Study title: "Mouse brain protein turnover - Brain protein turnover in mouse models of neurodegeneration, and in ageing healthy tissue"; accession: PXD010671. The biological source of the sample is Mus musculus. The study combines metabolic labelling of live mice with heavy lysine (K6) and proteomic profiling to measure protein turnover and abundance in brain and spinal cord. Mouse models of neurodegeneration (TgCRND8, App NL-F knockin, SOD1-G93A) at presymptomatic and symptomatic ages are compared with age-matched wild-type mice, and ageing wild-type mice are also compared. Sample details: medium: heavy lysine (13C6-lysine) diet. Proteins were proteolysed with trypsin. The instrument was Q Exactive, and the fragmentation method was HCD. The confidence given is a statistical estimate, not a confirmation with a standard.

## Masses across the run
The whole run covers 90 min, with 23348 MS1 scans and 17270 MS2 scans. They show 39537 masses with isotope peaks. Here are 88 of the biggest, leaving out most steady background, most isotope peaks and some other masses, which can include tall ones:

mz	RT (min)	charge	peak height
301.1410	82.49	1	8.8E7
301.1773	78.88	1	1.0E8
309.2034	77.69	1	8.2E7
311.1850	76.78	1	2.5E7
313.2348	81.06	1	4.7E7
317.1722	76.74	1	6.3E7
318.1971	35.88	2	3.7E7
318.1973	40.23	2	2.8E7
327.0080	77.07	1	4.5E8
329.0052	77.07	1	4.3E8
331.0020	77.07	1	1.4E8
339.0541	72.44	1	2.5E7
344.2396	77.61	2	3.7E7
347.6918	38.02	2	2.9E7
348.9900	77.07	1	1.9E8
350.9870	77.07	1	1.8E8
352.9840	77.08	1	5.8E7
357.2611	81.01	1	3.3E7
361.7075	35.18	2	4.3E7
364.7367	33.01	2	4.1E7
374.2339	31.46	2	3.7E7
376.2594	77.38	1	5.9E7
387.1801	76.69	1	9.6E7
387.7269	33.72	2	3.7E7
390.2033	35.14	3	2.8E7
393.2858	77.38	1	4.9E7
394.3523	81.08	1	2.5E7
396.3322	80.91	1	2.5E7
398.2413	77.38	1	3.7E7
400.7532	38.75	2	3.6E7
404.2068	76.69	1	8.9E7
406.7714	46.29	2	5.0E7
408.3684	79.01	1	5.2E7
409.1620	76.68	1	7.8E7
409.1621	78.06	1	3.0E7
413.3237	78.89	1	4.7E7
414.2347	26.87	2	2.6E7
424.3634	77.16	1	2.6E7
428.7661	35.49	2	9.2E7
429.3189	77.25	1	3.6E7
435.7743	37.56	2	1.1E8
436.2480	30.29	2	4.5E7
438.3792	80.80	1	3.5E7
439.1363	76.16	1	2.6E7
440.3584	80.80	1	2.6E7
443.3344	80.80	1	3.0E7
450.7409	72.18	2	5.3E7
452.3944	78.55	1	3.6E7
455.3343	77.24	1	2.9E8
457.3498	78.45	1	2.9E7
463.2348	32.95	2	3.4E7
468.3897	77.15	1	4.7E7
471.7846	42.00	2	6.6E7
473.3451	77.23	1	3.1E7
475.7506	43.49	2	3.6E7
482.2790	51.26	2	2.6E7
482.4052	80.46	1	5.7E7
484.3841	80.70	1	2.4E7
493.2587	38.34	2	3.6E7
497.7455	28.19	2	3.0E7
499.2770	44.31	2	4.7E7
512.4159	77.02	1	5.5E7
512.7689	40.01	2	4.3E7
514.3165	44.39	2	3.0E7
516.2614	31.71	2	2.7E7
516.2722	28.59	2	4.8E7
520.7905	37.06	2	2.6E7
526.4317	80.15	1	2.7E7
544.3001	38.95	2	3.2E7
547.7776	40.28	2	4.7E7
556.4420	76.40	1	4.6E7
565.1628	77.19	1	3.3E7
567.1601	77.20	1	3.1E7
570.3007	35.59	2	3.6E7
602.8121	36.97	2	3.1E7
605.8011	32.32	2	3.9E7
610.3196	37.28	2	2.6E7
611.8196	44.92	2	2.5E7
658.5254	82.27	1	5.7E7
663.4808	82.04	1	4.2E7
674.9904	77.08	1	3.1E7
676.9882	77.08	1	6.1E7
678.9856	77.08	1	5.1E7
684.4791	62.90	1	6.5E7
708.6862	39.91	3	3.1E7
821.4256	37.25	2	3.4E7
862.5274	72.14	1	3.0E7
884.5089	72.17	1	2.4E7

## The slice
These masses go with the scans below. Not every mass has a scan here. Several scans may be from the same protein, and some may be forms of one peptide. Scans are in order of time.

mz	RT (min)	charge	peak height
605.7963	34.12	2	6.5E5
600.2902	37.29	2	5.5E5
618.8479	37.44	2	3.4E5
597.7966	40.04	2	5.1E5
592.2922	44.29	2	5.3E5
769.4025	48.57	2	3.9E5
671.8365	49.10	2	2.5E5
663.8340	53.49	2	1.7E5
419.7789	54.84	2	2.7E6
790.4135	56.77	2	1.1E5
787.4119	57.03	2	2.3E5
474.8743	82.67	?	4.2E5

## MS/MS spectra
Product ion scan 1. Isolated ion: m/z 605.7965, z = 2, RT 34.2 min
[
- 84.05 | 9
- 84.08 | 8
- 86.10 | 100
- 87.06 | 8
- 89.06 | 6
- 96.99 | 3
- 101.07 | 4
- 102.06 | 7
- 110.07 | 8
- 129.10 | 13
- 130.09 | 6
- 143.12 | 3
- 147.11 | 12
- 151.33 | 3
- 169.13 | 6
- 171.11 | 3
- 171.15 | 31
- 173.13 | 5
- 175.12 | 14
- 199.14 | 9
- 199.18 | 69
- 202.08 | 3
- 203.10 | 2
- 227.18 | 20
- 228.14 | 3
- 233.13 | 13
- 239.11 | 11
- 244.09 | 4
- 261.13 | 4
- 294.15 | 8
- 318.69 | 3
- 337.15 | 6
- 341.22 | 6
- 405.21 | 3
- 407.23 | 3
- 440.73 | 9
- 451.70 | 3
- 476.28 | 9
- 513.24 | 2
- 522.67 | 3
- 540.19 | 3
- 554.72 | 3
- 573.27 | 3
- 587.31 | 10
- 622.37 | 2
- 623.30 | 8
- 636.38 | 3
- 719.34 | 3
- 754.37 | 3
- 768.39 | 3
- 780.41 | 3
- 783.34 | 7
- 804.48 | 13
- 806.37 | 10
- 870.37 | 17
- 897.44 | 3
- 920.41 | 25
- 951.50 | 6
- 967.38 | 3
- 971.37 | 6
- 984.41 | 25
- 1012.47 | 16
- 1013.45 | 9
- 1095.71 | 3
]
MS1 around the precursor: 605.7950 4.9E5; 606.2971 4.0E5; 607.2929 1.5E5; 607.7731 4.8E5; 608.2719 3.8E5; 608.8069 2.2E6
Suggested sequence: ILNSC[Carbamidomethyl]TDLM[Oxidation]K [99%]
Protein: Huntingtin-interacting protein 1-related protein (Hip1r, Q9JKY5)
Peak annotations: 147.11 = y1, 294.15 = y2, 407.23 = y3, 623.30 = y5, 783.34 = y6, 870.37 = y7, 984.41 = y8, 227.18 = b2, 341.22 = b3, 129.10 = y1-H2O, 130.09 = y1-NH3, 806.37 = y7-CH4SO, 920.41 = y8-CH4SO, 967.38 = y8-NH3, 199.18 = a2, 202.08 = int(NS), 228.14 = int(LN), 233.13 = int(LM[Oxidation]-CO), 261.13 = int(LM[Oxidation]), 84.08 = imm K-NH3, 86.10 = imm L/I, 87.06 = imm N

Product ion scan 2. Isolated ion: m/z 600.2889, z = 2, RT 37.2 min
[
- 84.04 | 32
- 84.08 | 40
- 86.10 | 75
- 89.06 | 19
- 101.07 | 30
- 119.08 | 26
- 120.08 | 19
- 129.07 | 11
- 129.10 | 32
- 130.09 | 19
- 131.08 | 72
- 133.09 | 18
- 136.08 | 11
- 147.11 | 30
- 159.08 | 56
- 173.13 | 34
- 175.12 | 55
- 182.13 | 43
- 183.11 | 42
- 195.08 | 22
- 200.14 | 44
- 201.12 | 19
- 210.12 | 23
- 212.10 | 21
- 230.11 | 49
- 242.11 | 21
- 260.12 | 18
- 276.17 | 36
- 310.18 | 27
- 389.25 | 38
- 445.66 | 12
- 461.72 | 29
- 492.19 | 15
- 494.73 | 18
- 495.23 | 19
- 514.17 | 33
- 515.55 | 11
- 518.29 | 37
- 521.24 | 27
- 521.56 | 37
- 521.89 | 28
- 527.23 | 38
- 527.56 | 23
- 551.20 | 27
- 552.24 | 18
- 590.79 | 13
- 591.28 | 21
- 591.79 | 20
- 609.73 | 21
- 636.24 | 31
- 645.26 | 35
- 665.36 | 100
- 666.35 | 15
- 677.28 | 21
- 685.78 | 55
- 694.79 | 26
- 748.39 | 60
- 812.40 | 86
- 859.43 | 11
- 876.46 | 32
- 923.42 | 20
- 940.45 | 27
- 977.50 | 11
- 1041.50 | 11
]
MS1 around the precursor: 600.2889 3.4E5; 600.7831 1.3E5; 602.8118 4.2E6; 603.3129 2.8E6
Suggested sequence: SATQM[Oxidation]FELTR [99%]
Protein: Disheveled-associated activator of morphogenesis 1 (Daam1, Q8BPM0)
Peak annotations: 175.12 = y1, 276.17 = y2, 389.25 = y3, 518.29 = y4, 665.36 = y5, 812.40 = y6, 940.45 = y7, 1041.50 = y8, 159.08 = b2, 260.12 = b3, 748.39 = y6-CH4SO, 876.46 = y7-CH4SO, 923.42 = y7-NH3, 461.72 = y7-H2O^2, 977.50 = y8-CH4SO, 242.11 = b3-H2O, 131.08 = a2, 591.28 = p-H2O^2, 84.04 = imm E-H2O, 86.10 = imm L/I, 101.07 = imm Q, 120.08 = imm F

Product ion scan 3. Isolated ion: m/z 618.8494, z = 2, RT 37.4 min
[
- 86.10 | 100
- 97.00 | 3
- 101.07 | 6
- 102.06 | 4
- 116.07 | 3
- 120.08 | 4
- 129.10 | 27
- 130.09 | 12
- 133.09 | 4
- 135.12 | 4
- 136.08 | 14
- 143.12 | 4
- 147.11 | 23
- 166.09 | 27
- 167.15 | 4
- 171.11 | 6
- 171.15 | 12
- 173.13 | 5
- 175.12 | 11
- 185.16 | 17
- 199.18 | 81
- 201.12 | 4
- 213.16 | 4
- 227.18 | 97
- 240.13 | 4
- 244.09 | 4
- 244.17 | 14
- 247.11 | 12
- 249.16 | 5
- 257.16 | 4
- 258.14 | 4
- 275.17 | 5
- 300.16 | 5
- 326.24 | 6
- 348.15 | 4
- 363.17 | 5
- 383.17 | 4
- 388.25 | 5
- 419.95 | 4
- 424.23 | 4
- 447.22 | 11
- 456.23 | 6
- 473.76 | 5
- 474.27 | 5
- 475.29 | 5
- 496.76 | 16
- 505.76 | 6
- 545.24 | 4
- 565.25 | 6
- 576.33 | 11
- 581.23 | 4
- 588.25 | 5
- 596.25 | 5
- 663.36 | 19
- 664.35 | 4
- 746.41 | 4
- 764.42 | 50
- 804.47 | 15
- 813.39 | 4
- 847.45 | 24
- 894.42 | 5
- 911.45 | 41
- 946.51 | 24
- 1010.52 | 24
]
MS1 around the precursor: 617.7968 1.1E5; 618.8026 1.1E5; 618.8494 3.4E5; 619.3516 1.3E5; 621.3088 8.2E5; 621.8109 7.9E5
Suggested sequence: LLVM[Oxidation]TSTSLQK [99%]
Protein: Huntingtin-interacting protein 1-related protein (Hip1r, Q9JKY5)
Peak annotations: 147.11 = y1, 275.17 = y2, 388.25 = y3, 475.29 = y4, 576.33 = y5, 663.36 = y6, 764.42 = y7, 911.45 = y8, 456.23 = y8^2, 1010.52 = y9, 505.76 = y9^2, 227.18 = b2, 326.24 = b3, 129.10 = y1-H2O, 130.09 = y1-NH3, 258.14 = y2-NH3, 746.41 = y7-H2O, 847.45 = y8-CH4SO, 894.42 = y8-NH3, 447.22 = y8-H2O^2, 946.51 = y9-CH4SO, 473.76 = y9-CH4SO^2, 496.76 = y9-H2O^2, 199.18 = a2, 173.13 = int(SL-CO), 185.16 = int(LV-CO), 201.12 = int(SL), 213.16 = int(LV), 247.11 = int(VM[Oxidation]), 86.10 = imm L/I, 101.07 = imm Q, 474.27 = y9-CH4SO^2 iso1

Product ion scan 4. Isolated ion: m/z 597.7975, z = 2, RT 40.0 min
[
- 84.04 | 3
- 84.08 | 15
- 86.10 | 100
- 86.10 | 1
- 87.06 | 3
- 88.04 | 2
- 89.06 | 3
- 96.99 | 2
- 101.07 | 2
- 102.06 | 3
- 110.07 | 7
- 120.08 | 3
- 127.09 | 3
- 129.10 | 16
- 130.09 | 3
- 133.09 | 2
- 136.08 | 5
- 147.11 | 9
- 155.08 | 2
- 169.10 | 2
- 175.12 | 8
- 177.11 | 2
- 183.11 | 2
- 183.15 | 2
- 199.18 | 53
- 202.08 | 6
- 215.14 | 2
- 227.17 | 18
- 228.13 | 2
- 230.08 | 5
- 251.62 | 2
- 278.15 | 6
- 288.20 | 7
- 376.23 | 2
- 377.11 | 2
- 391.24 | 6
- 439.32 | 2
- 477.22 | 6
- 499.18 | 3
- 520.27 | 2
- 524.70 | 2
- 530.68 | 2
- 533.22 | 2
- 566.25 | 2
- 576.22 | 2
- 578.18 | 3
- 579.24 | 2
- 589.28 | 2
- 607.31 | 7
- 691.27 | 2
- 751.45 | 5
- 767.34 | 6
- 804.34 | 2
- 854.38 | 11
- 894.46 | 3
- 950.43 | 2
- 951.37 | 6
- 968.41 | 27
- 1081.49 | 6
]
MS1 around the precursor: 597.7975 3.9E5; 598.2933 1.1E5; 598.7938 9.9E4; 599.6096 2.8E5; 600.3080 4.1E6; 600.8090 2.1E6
Against scan 1, the neutral mass is about 16.00 Da lighter. The peaks in common include scan 1's b2 and y1. Shifted by that mass: scan 1's y2 to 278.15, y3 to 391.24, y5 to 607.31, y6 to 767.34, y7 to 854.38.
Suggested sequence: ILNSC[Carbamidomethyl]TDLMK [99%]
Protein: Huntingtin-interacting protein 1-related protein (Hip1r, Q9JKY5)
Peak annotations: 147.11 = y1, 278.15 = y2, 391.24 = y3, 607.31 = y5, 767.34 = y6, 854.38 = y7, 968.41 = y8, 1081.49 = y9, 227.17 = b2, 129.10 = y1-H2O, 130.09 = y1-NH3, 199.18 = a2, 589.28 = p-NH3^2, 202.08 = int(NS), 228.13 = int(LN), 377.11 = int(C[Carbamidomethyl]TD), 84.08 = imm K-NH3, 86.10 = imm L/I, 87.06 = imm N, 88.04 = imm D

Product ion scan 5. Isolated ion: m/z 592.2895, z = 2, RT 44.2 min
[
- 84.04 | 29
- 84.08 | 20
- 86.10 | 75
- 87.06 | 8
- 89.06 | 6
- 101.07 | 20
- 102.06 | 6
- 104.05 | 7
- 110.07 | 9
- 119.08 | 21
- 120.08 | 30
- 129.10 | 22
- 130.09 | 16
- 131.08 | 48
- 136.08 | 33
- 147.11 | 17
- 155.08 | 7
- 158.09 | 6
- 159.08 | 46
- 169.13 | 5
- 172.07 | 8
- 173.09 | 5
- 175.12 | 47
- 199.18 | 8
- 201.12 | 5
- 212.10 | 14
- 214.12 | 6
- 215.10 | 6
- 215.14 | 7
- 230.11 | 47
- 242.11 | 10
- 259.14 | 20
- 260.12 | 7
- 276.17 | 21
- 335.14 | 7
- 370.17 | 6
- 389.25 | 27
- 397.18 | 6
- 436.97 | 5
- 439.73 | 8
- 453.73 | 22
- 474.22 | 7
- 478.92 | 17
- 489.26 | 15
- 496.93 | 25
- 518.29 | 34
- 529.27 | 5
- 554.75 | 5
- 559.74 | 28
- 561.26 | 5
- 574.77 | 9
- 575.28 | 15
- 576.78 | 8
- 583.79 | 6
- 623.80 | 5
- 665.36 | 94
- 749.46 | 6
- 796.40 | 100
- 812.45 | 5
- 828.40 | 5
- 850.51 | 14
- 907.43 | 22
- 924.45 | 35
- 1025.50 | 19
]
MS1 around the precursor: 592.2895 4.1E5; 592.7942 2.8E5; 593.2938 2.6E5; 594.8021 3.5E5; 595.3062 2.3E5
Against scan 2, this peptide measures about 16.00 Da lighter. Shared peaks include that scan's b2, b3, y1, y2, y3, y4 and y5. Moved by the same mass: scan 2's y6 to 796.40, y7 to 924.45, y8 to 1025.50.
Suggested sequence: SATQMFELTR [99%]
Protein: Disheveled-associated activator of morphogenesis 1 (Daam1, Q8BPM0)
Peak annotations: 175.12 = y1, 276.17 = y2, 389.25 = y3, 518.29 = y4, 665.36 = y5, 796.40 = y6, 924.45 = y7, 1025.50 = y8, 159.08 = b2, 260.12 = b3, 158.09 = y1-NH3, 259.14 = y2-NH3, 907.43 = y7-NH3, 453.73 = y7-H2O^2, 242.11 = b3-H2O, 370.17 = b4-H2O, 131.08 = a2, 155.08 = int(AT-H2O), 173.09 = int(AT), 212.10 = int(TQ-H2O), 215.14 = int(LT), 230.11 = int(TQ), 84.04 = imm E-H2O, 86.10 = imm L/I, 101.07 = imm Q, 102.06 = imm E, 104.05 = imm M, 120.08 = imm F

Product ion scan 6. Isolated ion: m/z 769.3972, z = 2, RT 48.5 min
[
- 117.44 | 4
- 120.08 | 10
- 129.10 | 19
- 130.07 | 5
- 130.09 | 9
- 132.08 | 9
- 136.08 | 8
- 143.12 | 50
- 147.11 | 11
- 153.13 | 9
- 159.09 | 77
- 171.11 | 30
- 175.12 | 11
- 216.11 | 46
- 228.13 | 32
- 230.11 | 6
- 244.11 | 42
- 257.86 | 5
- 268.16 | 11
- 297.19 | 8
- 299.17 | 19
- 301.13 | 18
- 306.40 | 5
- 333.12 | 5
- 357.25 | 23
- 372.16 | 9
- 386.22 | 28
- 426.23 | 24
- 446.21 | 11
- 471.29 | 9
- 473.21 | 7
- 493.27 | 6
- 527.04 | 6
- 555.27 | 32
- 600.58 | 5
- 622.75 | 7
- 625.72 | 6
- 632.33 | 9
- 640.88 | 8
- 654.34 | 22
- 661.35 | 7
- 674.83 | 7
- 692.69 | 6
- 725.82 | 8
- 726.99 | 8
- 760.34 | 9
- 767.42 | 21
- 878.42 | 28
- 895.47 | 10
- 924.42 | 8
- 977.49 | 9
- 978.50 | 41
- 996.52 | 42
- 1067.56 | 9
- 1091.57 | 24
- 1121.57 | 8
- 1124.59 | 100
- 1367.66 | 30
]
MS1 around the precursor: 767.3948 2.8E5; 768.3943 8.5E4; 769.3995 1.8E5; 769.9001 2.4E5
Suggested sequence: AVGWGATQLVESADK[Label:13C(6)] [99%]
Protein: Huntingtin-interacting protein 1-related protein (Hip1r, Q9JKY5)
Peak annotations: 153.13 = y1, 268.16 = y2, 426.23 = y4, 555.27 = y5, 654.34 = y6, 767.42 = y7, 895.47 = y8, 996.52 = y9, 1067.56 = y10, 1124.59 = y11, 171.11 = b2, 228.13 = b3, 1367.66 = b14-H2O, 143.12 = a2, 216.11 = int(GW-CO), 230.11 = int(TQ), 244.11 = int(GW), 301.13 = int(GWG), 372.16 = int(GWGA), 159.09 = imm W

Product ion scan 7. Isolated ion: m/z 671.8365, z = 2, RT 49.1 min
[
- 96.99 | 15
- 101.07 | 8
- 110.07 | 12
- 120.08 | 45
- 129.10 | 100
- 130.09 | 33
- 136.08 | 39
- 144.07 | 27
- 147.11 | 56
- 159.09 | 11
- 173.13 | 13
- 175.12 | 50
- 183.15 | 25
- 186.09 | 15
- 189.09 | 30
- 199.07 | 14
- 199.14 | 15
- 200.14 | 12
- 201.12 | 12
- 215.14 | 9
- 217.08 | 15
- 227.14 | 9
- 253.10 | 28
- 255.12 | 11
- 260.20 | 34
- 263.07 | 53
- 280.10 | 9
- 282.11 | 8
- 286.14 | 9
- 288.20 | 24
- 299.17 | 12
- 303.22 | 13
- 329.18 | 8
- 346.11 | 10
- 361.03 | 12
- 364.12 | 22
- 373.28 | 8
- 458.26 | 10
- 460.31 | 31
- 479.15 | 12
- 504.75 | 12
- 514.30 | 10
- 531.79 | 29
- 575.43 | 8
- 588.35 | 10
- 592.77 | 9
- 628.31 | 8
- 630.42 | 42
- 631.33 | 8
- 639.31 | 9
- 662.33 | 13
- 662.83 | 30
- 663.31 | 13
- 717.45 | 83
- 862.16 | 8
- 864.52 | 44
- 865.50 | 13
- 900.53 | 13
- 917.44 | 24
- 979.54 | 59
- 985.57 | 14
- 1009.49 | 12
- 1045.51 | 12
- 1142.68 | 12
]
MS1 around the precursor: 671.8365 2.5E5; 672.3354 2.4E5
Suggested sequence: DTM[Oxidation]DFSGLSLIK [99%]
Protein: Huntingtin-interacting protein 1-related protein (Hip1r, Q9JKY5)
Peak annotations: 147.11 = y1, 260.20 = y2, 373.28 = y3, 460.31 = y4, 630.42 = y6, 717.45 = y7, 864.52 = y8, 979.54 = y9, 217.08 = b2, 364.12 = b3, 479.15 = b4, 129.10 = y1-H2O, 130.09 = y1-NH3, 199.07 = b2-H2O, 346.11 = b3-H2O, 189.09 = a2, 662.83 = p-H2O^2, 663.31 = p-NH3^2, 173.13 = int(LS-CO), 201.12 = int(LS), 263.07 = int(M[Oxidation]D), 120.08 = imm F

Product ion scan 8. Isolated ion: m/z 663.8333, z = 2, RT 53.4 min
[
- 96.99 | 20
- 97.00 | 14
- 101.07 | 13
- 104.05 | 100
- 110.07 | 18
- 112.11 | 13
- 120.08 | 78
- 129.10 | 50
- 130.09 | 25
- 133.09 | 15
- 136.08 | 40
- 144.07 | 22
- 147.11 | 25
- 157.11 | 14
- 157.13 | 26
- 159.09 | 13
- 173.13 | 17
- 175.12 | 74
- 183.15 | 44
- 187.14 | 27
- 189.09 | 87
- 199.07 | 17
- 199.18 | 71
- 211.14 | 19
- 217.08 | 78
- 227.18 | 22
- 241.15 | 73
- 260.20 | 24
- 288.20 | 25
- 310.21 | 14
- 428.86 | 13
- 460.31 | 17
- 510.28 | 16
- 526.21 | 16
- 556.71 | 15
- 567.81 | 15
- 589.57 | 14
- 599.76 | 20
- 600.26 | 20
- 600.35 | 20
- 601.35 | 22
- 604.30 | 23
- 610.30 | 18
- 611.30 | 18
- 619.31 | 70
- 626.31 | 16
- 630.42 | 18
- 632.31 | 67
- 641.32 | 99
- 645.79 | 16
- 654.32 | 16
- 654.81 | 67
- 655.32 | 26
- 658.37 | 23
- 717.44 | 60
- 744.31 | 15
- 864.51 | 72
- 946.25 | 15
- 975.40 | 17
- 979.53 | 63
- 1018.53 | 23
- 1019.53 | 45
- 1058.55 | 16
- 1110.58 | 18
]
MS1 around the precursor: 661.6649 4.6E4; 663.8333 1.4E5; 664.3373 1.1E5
Against scan 7, this peptide measures about 16.01 Da lighter. Recurring here: that scan's b2, y1, y2, y4, y6, y7, y8 and y9.
Suggested sequence: DTMDFSGLSLIK [99%]
Protein: Huntingtin-interacting protein 1-related protein (Hip1r, Q9JKY5)
Peak annotations: 147.11 = y1, 260.20 = y2, 460.31 = y4, 630.42 = y6, 717.44 = y7, 864.51 = y8, 979.53 = y9, 1110.58 = y10, 217.08 = b2, 129.10 = y1-H2O, 130.09 = y1-NH3, 199.07 = b2-H2O, 189.09 = a2, 655.32 = p-NH3^2, 104.05 = imm M, 120.08 = imm F

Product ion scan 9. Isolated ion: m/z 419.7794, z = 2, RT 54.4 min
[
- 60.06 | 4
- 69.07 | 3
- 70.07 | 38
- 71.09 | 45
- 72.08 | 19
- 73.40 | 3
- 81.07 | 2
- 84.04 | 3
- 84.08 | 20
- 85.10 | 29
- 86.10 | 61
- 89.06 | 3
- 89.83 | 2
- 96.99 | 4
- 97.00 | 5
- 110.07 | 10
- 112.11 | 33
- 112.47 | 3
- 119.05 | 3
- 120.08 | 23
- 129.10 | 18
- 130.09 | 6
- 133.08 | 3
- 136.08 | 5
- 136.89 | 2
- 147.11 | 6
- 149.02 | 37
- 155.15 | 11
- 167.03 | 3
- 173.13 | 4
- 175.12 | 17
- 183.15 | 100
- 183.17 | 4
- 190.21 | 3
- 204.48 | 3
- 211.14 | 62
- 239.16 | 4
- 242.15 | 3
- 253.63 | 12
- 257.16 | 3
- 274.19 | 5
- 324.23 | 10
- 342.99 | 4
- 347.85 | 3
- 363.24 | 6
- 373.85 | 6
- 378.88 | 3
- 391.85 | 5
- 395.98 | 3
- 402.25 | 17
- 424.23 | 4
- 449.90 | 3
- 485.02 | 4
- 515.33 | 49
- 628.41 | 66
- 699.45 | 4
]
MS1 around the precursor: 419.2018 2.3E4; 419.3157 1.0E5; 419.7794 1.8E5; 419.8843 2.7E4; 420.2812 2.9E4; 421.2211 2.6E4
Suggested sequence: IPLQIVR [45%]; LPIQIVR [45%]
Leucine and isoleucine cannot be told apart here.
Protein: Short transient receptor potential channel 5 (Trpc5, Q9QX29)
Peak annotations under the best match: 175.12 = y1, 274.19 = y2, 515.33 = y4, 628.41 = y5, 363.24 = y6^2, 211.14 = b2, 324.23 = b3, 257.16 = y2-NH3, 183.15 = a2, 242.15 = int(LQ), 70.07 = imm P, 72.08 = imm V, 84.04 = imm Q-NH3, 86.10 = imm L/I

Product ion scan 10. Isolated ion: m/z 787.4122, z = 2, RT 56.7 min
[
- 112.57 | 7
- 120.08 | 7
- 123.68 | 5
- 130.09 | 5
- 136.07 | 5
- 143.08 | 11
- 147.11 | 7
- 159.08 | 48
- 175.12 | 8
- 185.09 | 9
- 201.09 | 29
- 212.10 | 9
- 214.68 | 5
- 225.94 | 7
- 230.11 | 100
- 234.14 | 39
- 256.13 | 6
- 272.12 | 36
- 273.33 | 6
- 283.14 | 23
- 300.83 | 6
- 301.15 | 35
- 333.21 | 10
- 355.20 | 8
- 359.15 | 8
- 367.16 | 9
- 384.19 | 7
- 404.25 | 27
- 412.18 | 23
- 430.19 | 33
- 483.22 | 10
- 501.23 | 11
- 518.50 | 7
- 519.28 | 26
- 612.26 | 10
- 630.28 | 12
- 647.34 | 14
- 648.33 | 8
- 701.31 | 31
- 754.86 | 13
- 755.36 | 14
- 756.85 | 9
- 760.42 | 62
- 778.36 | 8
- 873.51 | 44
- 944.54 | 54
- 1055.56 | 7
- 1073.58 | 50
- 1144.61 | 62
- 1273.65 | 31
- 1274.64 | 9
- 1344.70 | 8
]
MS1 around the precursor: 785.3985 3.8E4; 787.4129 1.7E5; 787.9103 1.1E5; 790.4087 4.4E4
Suggested sequence: SAAAEAEAILQDAVSK [99%]
Protein: Huntingtin-interacting protein 1-related protein (Hip1r, Q9JKY5)
Peak annotations: 147.11 = y1, 234.14 = y2, 333.21 = y3, 404.25 = y4, 519.28 = y5, 647.34 = y6, 760.42 = y7, 873.51 = y8, 944.54 = y9, 1073.58 = y10, 1144.61 = y11, 1273.65 = y12, 1344.70 = y13, 159.08 = b2, 230.11 = b3, 301.15 = b4, 430.19 = b5, 501.23 = b6, 630.28 = b7, 701.31 = b8, 1055.56 = b11, 130.09 = y1-NH3, 212.10 = b3-H2O, 283.14 = b4-H2O, 412.18 = b5-H2O, 483.22 = b6-H2O, 612.26 = b7-H2O, 143.08 = int(AA), 201.09 = int(AE), 272.12 = int(AAE)

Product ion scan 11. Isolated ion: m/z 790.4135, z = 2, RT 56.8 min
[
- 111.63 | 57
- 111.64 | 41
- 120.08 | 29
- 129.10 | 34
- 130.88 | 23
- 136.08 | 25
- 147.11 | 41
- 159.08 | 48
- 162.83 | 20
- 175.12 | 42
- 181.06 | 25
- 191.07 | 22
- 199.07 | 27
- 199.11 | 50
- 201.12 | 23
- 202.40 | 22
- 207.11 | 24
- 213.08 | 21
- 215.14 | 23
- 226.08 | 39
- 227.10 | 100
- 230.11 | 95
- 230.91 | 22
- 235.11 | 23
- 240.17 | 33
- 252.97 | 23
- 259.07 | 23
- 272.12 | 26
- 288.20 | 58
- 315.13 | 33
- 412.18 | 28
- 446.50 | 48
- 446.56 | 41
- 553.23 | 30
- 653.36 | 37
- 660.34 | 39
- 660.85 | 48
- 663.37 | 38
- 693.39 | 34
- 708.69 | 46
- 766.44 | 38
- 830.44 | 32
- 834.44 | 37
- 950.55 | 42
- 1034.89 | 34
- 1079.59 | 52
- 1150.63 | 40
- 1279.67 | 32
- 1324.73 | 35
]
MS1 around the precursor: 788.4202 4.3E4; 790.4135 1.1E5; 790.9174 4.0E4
Relative to scan 10, this peptide measures about 6.00 Da heavier. Recurring here: that scan's b2 and b3. Moved by the same mass: that scan's y6 to 653.36, y9 to 950.55, y10 to 1079.59, y11 to 1150.63, y12 to 1279.67.
Suggested sequence: SAAAEAEAILQDAVSK[Label:13C(6)] [99%]
Protein: Huntingtin-interacting protein 1-related protein (Hip1r, Q9JKY5)
Peak annotations: 240.17 = y2, 653.36 = y6, 766.44 = y7, 950.55 = y9, 1079.59 = y10, 1150.63 = y11, 1279.67 = y12, 159.08 = b2, 230.11 = b3, 412.18 = b5-H2O, 272.12 = int(AAE), 315.13 = int(QDA)

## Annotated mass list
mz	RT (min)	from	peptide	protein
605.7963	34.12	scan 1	ILNSC[Carbamidomethyl]TDLM[Oxidation]K	Hip1r
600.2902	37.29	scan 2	SATQM[Oxidation]FELTR	Daam1
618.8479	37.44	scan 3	LLVM[Oxidation]TSTSLQK	Hip1r
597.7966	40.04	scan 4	ILNSC[Carbamidomethyl]TDLMK	Hip1r
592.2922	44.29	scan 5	SATQMFELTR	Daam1
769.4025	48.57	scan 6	AVGWGATQLVESADK[Label:13C(6)]	Hip1r
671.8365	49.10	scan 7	DTM[Oxidation]DFSGLSLIK	Hip1r
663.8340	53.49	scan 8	DTMDFSGLSLIK	Hip1r
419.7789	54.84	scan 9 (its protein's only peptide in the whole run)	IPLQIVR (I or L uncertain)	Trpc5 (rests on one peptide)
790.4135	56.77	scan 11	SAAAEAEAILQDAVSK[Label:13C(6)]	Hip1r
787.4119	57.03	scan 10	SAAAEAEAILQDAVSK	Hip1r
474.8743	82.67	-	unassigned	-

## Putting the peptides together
- Scans 1, 3, 4, 6, 7, 8, 10 and 11: 5 peptides of Huntingtin-interacting protein 1-related protein (Hip1r, Q9JKY5). These scans cover residues 626-641, 823-832, 836-846, 878-892 and 964-975 of its 1068 residues.